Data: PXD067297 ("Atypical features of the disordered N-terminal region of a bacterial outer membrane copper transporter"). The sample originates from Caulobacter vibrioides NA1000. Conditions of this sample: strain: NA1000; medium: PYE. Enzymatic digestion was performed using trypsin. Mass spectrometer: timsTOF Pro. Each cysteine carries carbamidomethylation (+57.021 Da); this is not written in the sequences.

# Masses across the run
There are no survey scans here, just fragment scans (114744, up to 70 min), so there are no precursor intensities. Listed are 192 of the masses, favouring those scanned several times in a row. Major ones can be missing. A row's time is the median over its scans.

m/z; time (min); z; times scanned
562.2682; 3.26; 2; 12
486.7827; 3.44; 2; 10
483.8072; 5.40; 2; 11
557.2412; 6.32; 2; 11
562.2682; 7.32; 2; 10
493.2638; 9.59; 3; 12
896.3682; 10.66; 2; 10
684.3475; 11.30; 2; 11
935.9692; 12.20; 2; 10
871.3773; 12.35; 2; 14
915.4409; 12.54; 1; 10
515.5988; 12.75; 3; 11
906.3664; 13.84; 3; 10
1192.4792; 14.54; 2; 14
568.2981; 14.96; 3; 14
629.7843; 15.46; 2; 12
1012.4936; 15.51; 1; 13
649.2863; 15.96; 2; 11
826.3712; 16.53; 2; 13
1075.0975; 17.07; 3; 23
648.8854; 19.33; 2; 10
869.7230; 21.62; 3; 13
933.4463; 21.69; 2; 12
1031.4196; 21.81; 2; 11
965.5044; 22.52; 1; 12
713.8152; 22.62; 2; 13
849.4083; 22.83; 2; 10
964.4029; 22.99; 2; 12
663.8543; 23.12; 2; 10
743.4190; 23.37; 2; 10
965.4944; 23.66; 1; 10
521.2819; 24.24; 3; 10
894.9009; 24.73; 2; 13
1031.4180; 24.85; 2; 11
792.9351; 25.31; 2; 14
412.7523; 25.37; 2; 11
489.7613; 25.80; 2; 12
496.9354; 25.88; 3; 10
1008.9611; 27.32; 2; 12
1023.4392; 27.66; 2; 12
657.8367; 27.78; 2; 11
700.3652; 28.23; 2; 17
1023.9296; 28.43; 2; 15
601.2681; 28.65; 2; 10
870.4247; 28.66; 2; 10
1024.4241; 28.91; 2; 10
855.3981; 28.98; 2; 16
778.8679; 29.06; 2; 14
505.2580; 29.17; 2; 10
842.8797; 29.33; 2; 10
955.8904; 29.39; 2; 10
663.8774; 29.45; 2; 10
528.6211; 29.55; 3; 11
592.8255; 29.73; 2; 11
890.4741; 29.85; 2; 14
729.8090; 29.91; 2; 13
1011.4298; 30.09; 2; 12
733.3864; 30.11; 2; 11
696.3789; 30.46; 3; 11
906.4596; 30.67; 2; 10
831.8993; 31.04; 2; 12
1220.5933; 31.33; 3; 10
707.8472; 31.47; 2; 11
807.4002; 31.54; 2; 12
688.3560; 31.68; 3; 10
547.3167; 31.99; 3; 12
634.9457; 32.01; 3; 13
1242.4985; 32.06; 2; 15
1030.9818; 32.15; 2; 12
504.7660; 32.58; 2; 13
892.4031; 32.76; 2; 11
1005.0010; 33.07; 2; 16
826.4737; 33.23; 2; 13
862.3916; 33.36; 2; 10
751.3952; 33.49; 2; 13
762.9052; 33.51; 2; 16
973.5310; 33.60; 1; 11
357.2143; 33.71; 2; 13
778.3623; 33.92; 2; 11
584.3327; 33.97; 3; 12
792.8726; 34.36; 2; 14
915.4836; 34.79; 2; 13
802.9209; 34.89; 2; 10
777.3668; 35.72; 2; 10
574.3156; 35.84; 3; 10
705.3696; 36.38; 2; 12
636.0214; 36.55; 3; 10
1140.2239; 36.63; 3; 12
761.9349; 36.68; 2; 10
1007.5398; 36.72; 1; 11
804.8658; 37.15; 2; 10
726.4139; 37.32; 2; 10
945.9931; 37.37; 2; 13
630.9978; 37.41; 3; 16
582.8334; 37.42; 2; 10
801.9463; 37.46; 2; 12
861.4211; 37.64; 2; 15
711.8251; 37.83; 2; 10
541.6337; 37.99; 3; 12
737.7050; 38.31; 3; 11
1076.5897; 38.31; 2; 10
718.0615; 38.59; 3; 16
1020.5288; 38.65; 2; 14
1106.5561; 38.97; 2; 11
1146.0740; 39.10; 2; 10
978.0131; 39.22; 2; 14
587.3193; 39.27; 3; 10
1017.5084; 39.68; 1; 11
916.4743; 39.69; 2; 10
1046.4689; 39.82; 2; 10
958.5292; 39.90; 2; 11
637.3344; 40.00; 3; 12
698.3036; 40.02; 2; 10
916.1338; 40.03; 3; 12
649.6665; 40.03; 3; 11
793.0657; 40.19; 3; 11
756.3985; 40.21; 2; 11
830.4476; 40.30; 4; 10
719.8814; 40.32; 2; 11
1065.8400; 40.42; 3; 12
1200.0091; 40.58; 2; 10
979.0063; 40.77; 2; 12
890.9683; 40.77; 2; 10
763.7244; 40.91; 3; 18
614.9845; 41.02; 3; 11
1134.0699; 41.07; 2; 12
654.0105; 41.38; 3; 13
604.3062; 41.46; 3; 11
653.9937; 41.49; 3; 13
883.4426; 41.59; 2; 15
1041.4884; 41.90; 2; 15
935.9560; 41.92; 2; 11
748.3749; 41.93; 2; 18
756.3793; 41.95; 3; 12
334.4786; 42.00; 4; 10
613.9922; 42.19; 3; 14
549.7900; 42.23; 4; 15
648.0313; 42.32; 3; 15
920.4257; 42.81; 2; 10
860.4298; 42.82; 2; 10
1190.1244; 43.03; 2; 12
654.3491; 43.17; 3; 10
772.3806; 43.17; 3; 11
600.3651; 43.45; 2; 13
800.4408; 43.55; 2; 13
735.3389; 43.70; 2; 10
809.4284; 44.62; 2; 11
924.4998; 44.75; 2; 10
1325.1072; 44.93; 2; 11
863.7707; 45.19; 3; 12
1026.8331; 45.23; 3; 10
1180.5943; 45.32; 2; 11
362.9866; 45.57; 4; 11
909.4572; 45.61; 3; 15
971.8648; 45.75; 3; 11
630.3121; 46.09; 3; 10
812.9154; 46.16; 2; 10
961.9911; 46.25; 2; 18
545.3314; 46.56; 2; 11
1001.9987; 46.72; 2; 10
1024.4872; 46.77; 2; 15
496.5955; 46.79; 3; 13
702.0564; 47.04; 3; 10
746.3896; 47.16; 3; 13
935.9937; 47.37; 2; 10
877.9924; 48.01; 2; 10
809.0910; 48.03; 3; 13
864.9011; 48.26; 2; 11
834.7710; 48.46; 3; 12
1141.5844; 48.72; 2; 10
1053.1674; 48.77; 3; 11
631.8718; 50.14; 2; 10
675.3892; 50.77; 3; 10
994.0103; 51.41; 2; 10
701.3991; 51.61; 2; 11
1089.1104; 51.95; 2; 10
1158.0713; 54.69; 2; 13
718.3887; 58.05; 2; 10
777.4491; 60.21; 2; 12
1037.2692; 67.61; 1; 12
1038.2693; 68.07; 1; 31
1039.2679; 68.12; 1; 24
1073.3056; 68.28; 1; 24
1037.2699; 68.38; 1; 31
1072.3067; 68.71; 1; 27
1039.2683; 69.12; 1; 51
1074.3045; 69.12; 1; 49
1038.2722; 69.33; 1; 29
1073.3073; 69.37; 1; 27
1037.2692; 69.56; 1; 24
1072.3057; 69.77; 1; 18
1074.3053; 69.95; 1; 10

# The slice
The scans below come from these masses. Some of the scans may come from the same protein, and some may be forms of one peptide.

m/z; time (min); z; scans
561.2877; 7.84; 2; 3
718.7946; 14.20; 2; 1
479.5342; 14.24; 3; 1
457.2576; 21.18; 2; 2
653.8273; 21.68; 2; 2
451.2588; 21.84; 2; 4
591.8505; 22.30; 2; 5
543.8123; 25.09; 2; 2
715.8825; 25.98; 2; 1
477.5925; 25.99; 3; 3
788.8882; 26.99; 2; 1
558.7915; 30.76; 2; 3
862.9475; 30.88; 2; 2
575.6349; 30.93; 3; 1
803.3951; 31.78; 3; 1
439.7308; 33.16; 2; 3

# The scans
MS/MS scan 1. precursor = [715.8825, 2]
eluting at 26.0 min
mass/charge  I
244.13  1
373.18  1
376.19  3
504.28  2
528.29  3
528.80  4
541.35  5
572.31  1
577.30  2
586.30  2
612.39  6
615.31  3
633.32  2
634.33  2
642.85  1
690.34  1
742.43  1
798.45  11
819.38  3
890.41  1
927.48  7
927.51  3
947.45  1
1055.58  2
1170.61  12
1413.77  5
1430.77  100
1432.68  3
Peptide call: FLDKEGEAGPIVR, 0.99
From: Acetyl ornithine aminotransferase (CCNA_03233, A0A0H3CBV1)
Annotated peaks: 376.19 = b3; 504.28 = b4; 528.29 = y10^2+; 528.80 = y10^2+ isotope; 541.35 = y5; 577.30 = y11-NH3^2+; 612.39 = y6; 615.31 = b5-H2O; 633.32 = b5; 690.34 = b6; 798.45 = y8; 819.38 = b7; 890.41 = b8; 927.48 = y9; 947.45 = b9; 1055.58 = y10; 1170.61 = y11; 1430.77 = p

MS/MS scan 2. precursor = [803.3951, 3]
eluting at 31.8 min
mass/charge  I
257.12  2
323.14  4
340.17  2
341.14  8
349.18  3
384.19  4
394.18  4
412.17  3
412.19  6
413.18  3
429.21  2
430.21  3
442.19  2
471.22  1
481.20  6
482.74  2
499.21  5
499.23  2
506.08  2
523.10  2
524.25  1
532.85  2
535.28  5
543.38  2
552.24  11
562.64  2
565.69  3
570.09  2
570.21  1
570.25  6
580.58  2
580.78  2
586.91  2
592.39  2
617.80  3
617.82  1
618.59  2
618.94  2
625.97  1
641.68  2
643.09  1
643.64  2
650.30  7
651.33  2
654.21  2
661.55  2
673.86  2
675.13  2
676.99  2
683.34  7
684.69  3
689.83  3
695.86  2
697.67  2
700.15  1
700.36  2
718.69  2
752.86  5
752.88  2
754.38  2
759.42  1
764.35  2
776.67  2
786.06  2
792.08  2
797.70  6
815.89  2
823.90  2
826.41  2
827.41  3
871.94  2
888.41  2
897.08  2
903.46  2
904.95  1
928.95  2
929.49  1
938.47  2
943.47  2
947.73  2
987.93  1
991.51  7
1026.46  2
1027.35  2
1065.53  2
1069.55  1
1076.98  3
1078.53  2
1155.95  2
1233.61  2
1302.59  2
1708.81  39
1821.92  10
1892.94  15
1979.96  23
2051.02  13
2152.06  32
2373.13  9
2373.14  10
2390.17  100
Peptide call: QQTASALGFDRPTANSLDSVSSR, 0.99
From: Argininosuccinate lyase (argH, Q9A683)
Annotated peaks: 257.12 = b2; 340.17 = b3-H2O; 341.14 = b3-NH3; 349.18 = y3; 384.19 = PTAN internal; 412.19 = b4-NH3; 429.21 = b4; 482.74 = y9^2+; 499.21 = b5-NH3; 535.28 = y5; 570.25 = b6-NH3; 650.30 = y6; 683.34 = b7-NH3; 700.36 = b7; 752.86 = y14^2+; 826.41 = y15^2+; 928.95 = b18-NH3^2+; 938.47 = y18-NH3^2+; 1065.53 = b21-NH3^2+; 1233.61 = y12; 1708.81 = y16; 1821.92 = y17; 1892.94 = y18; 1979.96 = y19; 2051.02 = y20; 2152.06 = y21

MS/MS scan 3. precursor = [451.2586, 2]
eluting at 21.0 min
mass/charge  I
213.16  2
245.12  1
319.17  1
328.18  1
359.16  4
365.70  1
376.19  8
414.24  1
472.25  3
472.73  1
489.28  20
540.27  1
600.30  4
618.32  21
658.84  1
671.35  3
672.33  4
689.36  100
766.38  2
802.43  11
Peptide call: VIAELGGSR, 0.99
From: Acetyl ornithine aminotransferase (CCNA_03233, A0A0H3CBV1)
Annotated peaks: 213.16 = b2; 245.12 = y2-NH3; 319.17 = y3; 359.16 = y4-NH3; 376.19 = y4; 472.25 = y5-NH3; 489.28 = y5; 618.32 = y6; 671.35 = y7-H2O; 672.33 = y7-NH3; 689.36 = y7; 802.43 = y8

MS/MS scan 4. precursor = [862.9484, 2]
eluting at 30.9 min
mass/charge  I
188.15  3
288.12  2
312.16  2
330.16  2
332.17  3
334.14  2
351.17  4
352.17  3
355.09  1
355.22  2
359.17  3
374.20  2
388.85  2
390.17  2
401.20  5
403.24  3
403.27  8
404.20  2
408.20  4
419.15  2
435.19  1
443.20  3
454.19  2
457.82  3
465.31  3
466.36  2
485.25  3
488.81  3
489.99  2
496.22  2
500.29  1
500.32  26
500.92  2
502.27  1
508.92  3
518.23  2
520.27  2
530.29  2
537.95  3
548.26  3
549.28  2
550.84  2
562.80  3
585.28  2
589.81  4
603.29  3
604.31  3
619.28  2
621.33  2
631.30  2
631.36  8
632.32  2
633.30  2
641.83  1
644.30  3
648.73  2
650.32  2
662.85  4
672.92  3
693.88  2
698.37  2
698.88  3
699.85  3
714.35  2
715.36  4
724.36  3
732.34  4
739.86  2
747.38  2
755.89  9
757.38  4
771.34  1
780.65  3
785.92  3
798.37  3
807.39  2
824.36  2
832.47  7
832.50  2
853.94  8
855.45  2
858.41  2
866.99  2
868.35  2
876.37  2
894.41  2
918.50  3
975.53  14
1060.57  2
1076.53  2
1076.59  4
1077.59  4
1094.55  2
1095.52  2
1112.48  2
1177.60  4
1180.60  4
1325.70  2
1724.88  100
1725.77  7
Peptide call: LTDAFTTGSSIMPQKK, 0.99
From: Argininosuccinate lyase (argH, Q9A683)
Annotated peaks: 288.12 = TDA internal; 312.16 = b3-H2O; 330.16 = b3; 334.14 = DAF internal; 401.20 = b4; 403.27 = y3; 435.19 = TDAF internal; 485.25 = MPQK internal; 500.32 = y4; 520.27 = a5; 548.26 = b5; 631.30 = b6-H2O; 631.36 = y5; 662.85 = y12^2+; 698.37 = y13^2+; 698.88 = y13^2+ isotope; 755.89 = y14^2+; 807.39 = b8; 853.94 = p-H2O^2+; 894.41 = b9; 918.50 = y8; 975.53 = y9; 1076.53 = b11-H2O; 1076.59 = y10; 1077.59 = y10 isotope; 1094.55 = b11; 1177.60 = y11; 1724.88 = p

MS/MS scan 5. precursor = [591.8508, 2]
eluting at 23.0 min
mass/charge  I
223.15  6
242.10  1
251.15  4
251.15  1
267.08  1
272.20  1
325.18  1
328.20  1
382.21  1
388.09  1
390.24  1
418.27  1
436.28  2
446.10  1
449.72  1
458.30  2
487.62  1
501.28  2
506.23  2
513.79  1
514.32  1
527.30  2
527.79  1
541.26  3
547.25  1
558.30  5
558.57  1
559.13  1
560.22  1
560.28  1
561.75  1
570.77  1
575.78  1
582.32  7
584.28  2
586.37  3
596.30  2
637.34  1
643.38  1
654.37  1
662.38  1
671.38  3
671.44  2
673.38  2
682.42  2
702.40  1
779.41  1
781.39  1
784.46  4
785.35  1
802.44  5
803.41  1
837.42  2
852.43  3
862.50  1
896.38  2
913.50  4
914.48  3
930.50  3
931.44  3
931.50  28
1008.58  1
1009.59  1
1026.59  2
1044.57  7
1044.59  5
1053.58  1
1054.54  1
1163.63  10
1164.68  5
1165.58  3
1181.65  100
Peptide call: LRELIGPTAGR, 0.90
From: Argininosuccinate lyase (argH, Q9A683)
Annotated peaks: 251.15 = y5^2+; 382.21 = b3-NH3; 390.24 = b7^2+; 501.28 = y5; 558.30 = y6; 654.37 = y7-NH3; 671.38 = y7; 682.42 = b6; 784.46 = y8; 862.50 = b8-H2O; 913.50 = y9; 1008.58 = b10

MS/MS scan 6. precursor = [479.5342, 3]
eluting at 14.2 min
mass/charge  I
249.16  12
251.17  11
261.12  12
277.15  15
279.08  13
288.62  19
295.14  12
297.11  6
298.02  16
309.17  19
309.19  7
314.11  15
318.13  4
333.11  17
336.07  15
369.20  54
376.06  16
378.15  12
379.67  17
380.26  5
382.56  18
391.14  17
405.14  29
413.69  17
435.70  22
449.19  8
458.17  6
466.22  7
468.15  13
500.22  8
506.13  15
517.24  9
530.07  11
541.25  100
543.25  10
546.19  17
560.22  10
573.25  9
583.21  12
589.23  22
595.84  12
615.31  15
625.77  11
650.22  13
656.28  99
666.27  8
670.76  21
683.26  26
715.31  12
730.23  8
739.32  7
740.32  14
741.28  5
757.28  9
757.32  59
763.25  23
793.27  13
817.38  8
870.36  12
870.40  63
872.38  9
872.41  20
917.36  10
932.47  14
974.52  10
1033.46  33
Peptide call: ADGCYITDGDGHR, 0.99
From: Acetyl ornithine aminotransferase (CCNA_03233, A0A0H3CBV1)
Annotated peaks: 369.20 = y3; 435.70 = y8^2+; 466.22 = y4-H2O; 517.24 = y9^2+; 541.25 = y5; 625.77 = y11^2+; 656.28 = y6; 739.32 = y7-H2O; 757.32 = y7; 870.40 = y8; 1033.46 = y9

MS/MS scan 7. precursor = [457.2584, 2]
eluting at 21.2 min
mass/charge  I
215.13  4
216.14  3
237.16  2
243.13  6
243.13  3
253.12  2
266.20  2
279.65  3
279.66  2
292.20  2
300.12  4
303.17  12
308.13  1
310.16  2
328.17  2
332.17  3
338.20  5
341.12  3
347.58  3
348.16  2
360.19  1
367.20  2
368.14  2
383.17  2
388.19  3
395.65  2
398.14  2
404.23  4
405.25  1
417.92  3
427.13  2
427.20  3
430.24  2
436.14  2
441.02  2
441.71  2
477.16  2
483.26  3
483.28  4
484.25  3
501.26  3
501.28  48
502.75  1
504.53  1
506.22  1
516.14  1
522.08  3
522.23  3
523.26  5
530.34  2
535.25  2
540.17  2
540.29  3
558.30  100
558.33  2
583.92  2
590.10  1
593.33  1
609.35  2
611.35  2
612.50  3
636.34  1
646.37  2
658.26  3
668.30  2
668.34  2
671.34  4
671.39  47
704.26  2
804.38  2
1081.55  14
Compared with scan 5, this peptide measures about 269.18 Da lighter. The peaks in common include that scan's y5, y6 and y7.
Peptide call: ELIGPTAGR, 0.99
From: Argininosuccinate lyase (argH, Q9A683)
Annotated peaks: 243.13 = b2; 338.20 = b3-H2O; 404.23 = y4; 501.28 = y5; 540.29 = y6-H2O; 558.30 = y6; 593.33 = b6-H2O; 671.39 = y7

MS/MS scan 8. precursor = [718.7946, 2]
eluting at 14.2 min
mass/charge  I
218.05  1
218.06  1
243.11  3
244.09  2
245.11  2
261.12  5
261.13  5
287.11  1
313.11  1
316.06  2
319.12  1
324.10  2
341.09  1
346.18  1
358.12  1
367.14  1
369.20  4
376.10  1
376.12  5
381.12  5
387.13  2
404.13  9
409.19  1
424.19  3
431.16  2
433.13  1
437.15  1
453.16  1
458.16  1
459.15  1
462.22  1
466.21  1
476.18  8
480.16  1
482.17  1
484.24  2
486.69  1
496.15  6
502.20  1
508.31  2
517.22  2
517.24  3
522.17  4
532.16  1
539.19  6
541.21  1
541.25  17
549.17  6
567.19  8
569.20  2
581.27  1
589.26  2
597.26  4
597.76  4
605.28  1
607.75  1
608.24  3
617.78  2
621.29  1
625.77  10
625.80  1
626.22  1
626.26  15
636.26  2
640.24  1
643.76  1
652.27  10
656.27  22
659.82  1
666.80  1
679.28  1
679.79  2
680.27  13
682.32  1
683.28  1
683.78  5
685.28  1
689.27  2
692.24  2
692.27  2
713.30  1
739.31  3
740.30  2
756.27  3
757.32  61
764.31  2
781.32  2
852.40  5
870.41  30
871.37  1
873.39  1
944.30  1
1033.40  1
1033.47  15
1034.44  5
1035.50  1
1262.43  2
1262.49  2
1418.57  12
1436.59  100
Same neutral mass as scan 6, in a different charge state and at about the same time. The peaks in common include scan 6's y3, y5, y6, y7, y8, y9, y9^2+ and y11^2+.
Peptide call: ADGCYITDGDGHR, 0.99
From: Acetyl ornithine aminotransferase (CCNA_03233, A0A0H3CBV1)
Annotated peaks: 218.06 = GC internal; 244.09 = b3; 324.10 = CY internal; 367.14 = GDGH internal; 369.20 = y3; 381.12 = GCY internal; 404.13 = b4; 466.21 = y4-H2O; 484.24 = y4; 496.15 = DGCY internal; 517.24 = y9^2+; 541.25 = y5; 549.17 = b5-H2O; 567.19 = b5; 597.26 = y10^2+; 597.76 = y10^2+ isotope; 625.77 = y11^2+; 626.26 = y11^2+ isotope; 652.27 = a6; 656.27 = y6; 680.27 = b6; 683.28 = y12^2+; 739.31 = y7-H2O; 740.30 = y7-NH3; 757.32 = y7; 781.32 = b7; 852.40 = y8-H2O; 870.41 = y8; 1033.47 = y9; 1262.49 = b12; 1436.59 = p

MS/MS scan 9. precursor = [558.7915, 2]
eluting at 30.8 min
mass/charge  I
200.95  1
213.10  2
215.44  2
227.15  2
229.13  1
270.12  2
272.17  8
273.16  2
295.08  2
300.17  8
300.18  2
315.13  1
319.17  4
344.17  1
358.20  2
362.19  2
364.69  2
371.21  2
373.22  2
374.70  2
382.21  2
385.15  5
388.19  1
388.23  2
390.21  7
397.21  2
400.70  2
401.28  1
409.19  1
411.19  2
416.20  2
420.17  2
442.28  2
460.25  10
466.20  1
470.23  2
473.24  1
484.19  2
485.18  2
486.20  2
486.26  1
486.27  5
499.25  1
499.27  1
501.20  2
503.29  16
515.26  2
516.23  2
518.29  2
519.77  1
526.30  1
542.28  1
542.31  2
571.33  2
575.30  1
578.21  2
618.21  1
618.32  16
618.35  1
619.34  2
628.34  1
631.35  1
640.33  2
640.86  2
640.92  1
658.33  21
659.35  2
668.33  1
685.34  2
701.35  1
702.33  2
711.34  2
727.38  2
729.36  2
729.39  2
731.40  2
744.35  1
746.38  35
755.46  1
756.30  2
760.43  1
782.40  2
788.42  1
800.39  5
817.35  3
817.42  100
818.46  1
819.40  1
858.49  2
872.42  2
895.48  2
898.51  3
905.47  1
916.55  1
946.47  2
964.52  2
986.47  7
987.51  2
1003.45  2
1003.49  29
Peptide call: LWAQDLAGSR, 0.99
From: Argininosuccinate lyase (argH, Q9A683)
Annotated peaks: 272.17 = a2; 300.17 = b2; 315.13 = AQD internal; 319.17 = y3; 364.69 = y7-H2O^2+; 371.21 = b3; 390.21 = y4; 400.70 = y8-NH3^2+; 486.27 = y5-NH3; 499.27 = b4; 503.29 = y5; 618.32 = y6; 727.38 = b6; 729.36 = y7-NH3; 746.38 = y7; 800.39 = y8-NH3; 817.42 = y8; 986.47 = y9-NH3; 1003.49 = y9

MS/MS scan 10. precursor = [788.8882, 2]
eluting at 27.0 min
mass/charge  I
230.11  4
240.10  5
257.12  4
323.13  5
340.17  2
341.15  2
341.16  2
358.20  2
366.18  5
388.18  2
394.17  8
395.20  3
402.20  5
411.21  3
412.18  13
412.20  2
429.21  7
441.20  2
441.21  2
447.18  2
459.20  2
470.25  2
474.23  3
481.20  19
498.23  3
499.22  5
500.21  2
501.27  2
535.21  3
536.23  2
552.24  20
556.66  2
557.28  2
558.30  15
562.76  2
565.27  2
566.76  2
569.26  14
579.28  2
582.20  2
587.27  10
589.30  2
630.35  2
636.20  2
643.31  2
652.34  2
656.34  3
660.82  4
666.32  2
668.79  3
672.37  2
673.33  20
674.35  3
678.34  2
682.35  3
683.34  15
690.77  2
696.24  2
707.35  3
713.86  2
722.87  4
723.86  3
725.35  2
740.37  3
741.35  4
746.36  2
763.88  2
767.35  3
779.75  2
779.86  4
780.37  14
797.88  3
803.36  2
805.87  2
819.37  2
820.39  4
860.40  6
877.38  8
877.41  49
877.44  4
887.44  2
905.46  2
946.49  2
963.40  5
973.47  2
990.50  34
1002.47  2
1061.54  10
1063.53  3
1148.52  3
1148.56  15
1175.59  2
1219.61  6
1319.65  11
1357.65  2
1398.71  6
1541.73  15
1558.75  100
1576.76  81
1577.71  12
Against scan 2, the neutral mass is about 831.40 Da lighter. Recurring here: scan 2's b2 and b4. Shifted by that mass: that scan's y12 to 402.20 (y4 here), y16 to 877.41 (y8 here), y17 to 990.50 (y9 here), y18 to 1061.54 (y10 here), y19 to 1148.56 (y11 here).
Peptide call: QQTASALGFDRPTAN, 0.99
From: Argininosuccinate lyase (argH, Q9A683)
Annotated peaks: 230.11 = ASA internal; 240.10 = b2-NH3; 257.12 = b2; 340.17 = b3-H2O; 341.15 = b3-NH3; 388.18 = QTAS internal; 402.20 = y4; 412.18 = b4-NH3; 429.21 = b4; 498.23 = b5-H2O; 499.22 = b5-NH3; 558.30 = y5; 587.27 = b6; 660.82 = y13^2+; 673.33 = y6; 678.34 = b13-H2O^2+; 682.35 = b7-H2O; 683.34 = b7-NH3; 713.86 = b14-H2O^2+; 722.87 = b14^2+; 740.37 = b8-NH3; 780.37 = p-NH3^2+; 803.36 = y7-NH3; 820.39 = y7; 860.40 = y8-NH3; 877.41 = y8; 887.44 = b9-NH3; 973.47 = y9-NH3; 990.50 = y9; 1002.47 = b10-NH3; 1061.54 = y10; 1148.56 = y11; 1175.59 = b11; 1219.61 = y12; 1576.76 = p

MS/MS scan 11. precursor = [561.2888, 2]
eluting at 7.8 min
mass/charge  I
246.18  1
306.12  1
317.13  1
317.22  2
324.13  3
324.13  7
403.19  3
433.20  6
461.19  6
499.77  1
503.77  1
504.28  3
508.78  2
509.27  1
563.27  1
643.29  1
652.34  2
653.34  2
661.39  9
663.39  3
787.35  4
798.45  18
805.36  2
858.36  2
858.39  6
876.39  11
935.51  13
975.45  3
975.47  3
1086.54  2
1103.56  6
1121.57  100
Peptide call: DAHHVTGSAVK, 0.99
From: Argininosuccinate lyase (argH, Q9A683)
Annotated peaks: 246.18 = y2; 306.12 = b3-H2O; 317.22 = y3; 324.13 = b3; 403.19 = b8^2+; 433.20 = a4; 461.19 = b4; 643.29 = b6-H2O; 661.39 = y7; 787.35 = b8-H2O; 798.45 = y8; 805.36 = b8; 858.39 = b9-H2O; 876.39 = b9; 935.51 = y9; 975.47 = b10; 1121.57 = p

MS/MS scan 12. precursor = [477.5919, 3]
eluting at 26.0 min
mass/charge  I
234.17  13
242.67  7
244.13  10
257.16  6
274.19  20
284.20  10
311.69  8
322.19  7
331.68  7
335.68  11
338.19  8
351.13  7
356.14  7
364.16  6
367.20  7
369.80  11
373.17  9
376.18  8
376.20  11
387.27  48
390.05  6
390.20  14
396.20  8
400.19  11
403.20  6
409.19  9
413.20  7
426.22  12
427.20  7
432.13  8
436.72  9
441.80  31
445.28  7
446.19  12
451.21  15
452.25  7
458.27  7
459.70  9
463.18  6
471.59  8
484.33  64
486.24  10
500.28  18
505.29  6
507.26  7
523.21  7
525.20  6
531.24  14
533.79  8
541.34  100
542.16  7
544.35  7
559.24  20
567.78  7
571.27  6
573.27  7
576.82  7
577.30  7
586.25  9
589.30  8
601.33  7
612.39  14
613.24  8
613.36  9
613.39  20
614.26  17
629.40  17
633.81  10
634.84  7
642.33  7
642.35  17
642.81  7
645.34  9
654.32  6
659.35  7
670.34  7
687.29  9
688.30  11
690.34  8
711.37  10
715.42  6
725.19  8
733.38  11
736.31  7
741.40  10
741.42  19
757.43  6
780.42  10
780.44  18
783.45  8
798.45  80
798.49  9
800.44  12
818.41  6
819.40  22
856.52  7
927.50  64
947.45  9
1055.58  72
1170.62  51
Same neutral mass as scan 1, in a different charge state and at about the same time. The peaks in common include scan 1's b7, b9, y5, y6, y8, y9, y10 and y11.
Peptide call: FLDKEGEAGPIVR, 0.99
From: Acetyl ornithine aminotransferase (CCNA_03233, A0A0H3CBV1)
Annotated peaks: 242.67 = y4^2+; 244.13 = b4-NH3^2+; 257.16 = y2-NH3; 274.19 = y2; 373.17 = DKE internal; 376.18 = b3; 387.27 = y3; 436.72 = b8-H2O^2+; 471.59 = p-H2O^3+; 484.33 = y4; 541.34 = y5; 577.30 = y11-NH3^2+; 612.39 = y6; 642.35 = y12^2+; 690.34 = b6; 741.42 = y7; 780.44 = y8-H2O; 798.45 = y8; 819.40 = b7; 927.50 = y9; 947.45 = b9; 1055.58 = y10; 1170.62 = y11

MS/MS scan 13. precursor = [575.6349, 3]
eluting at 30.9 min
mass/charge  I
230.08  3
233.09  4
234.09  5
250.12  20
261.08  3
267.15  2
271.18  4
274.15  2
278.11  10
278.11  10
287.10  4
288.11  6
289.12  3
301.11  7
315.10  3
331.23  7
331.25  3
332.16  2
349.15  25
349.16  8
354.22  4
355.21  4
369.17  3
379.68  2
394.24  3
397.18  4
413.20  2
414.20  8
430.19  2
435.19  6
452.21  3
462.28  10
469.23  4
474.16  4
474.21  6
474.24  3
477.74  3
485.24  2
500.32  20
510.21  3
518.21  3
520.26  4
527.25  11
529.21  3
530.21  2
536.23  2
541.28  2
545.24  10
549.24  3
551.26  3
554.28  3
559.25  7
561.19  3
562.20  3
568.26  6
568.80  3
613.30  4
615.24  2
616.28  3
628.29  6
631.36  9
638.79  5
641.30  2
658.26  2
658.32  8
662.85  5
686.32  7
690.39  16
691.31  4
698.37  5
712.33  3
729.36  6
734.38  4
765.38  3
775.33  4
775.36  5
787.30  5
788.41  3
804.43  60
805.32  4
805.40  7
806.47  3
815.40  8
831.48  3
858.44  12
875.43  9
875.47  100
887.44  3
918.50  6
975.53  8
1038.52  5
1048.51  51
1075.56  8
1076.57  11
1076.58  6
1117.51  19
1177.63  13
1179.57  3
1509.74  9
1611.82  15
The same neutral mass as scan 4, at another charge and at about the same time. Recurring here: scan 4's y4, y5, y8, y9, y10, y11, y12^2+ and y13^2+.
Peptide call: LTDAFTTGSSIMPQKK, 0.90
From: Argininosuccinate lyase (argH, Q9A683)
Annotated peaks: 500.32 = y4; 631.36 = y5; 662.85 = y12^2+; 698.37 = y13^2+; 831.48 = y7; 918.50 = y8; 975.53 = y9; 1076.58 = y10; 1177.63 = y11; 1611.82 = y15

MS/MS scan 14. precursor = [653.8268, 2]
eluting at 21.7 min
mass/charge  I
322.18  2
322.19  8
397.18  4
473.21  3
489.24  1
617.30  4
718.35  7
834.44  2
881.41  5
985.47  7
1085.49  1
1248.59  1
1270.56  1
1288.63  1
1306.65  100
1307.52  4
Peptide call: SRNDQVAVDFR, 0.60
From: Argininosuccinate lyase (argH, Q9A683), if the peptide is right
Annotated peaks: 322.19 = y2; 473.21 = b4; 834.44 = y7; 985.47 = b9; 1306.65 = p
Probably co-isolated: YGGFYTQDQAR, charge 2, m/z 653.30; its peaks: 489.24 = y4; 617.30 = y5; 718.35 = y6; 881.41 = y7

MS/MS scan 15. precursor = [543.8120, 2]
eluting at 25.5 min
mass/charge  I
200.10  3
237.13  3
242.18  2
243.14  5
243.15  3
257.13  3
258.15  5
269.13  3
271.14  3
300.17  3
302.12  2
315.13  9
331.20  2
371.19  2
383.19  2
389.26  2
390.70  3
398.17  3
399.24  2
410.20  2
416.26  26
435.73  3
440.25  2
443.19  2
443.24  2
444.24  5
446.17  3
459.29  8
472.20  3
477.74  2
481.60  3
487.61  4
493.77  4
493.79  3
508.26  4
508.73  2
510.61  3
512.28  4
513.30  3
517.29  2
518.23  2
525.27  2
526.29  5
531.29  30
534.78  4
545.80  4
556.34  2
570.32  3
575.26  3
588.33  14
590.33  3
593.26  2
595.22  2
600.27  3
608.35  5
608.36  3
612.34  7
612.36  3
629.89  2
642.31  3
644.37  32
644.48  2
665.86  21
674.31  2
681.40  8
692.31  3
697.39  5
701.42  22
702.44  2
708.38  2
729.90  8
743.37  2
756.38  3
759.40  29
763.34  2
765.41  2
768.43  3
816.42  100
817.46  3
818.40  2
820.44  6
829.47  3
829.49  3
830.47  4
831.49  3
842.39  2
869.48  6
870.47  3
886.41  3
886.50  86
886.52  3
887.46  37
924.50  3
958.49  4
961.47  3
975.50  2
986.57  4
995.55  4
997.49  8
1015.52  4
Peptide call: TVGQLEALQK, 0.99
From: Argininosuccinate lyase (argH, Q9A683)
Annotated peaks: 258.15 = b3; 371.19 = QLE internal; 459.29 = y4; 570.32 = y5-H2O; 588.33 = y5; 701.42 = y6; 829.47 = y7; 869.48 = y8-NH3; 886.50 = y8
Probably co-isolated: AGAAGDLDGLAR, charge 2, m/z 543.78; its peaks: 271.14 = b4; 416.26 = y4; 443.19 = b6; 531.29 = y5; 644.37 = y6; 759.40 = y7; 816.42 = y8; 887.46 = y9; 958.49 = y10; 1015.52 = y11

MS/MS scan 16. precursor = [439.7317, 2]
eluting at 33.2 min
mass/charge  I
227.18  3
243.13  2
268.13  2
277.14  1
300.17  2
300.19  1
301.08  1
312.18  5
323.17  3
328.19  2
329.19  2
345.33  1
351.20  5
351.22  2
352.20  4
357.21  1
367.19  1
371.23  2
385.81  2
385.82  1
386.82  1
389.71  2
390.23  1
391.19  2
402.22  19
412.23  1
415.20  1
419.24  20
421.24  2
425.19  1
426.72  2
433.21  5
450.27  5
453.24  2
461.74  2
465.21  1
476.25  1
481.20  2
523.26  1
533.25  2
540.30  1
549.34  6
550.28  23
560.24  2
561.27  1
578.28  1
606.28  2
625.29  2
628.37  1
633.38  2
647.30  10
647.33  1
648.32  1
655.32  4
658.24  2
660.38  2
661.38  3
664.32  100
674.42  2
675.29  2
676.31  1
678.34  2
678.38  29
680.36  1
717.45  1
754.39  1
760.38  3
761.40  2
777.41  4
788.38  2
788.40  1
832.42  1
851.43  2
Peptide call: TLNMPFR, 0.99
From: Argininosuccinate lyase (argH, Q9A683)
Annotated peaks: 402.22 = y3-NH3; 419.24 = y3; 533.25 = y4-NH3; 550.28 = y4; 664.32 = y5; 760.38 = y6-NH3; 777.41 = y6

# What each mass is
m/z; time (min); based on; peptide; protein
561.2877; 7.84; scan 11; DAHHVTGSAVK; argH
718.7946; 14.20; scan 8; ADGCYITDGDGHR; Acetyl ornithine aminotransferase (A0A0H3CBV1)
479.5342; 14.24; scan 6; ADGCYITDGDGHR; Acetyl ornithine aminotransferase (A0A0H3CBV1)
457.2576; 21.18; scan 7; ELIGPTAGR; argH
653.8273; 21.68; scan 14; SRNDQVAVDFR (uncertain); argH, if the peptide is right
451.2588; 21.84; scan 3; VIAELGGSR; Acetyl ornithine aminotransferase (A0A0H3CBV1)
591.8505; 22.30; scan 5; LRELIGPTAGR; argH
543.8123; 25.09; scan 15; TVGQLEALQK; argH
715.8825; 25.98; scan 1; FLDKEGEAGPIVR; Acetyl ornithine aminotransferase (A0A0H3CBV1)
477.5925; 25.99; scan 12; FLDKEGEAGPIVR; Acetyl ornithine aminotransferase (A0A0H3CBV1)
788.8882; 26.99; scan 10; QQTASALGFDRPTAN; argH
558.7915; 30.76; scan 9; LWAQDLAGSR; argH
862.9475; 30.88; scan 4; LTDAFTTGSSIMPQKK; argH
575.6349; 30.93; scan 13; LTDAFTTGSSIMPQKK; argH
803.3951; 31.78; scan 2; QQTASALGFDRPTANSLDSVSSR; argH
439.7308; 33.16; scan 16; TLNMPFR; argH

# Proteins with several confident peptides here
- Scans 1, 3, 6, 8 and 12: 3 peptides of Acetyl ornithine aminotransferase (CCNA_03233, A0A0H3CBV1). These scans cover residues 30-38, 43-55 and 398-410 of its 467 residues.
- Scans 2, 4, 5, 7, 9, 10, 11, 13, 15 and 16: 9 peptides of Argininosuccinate lyase (argH, Q9A683). These scans cover residues 27-36, 89-99, 125-134, 207-229, 266-281 and 374-391 of its 455 residues. Scan 14 may belong here too.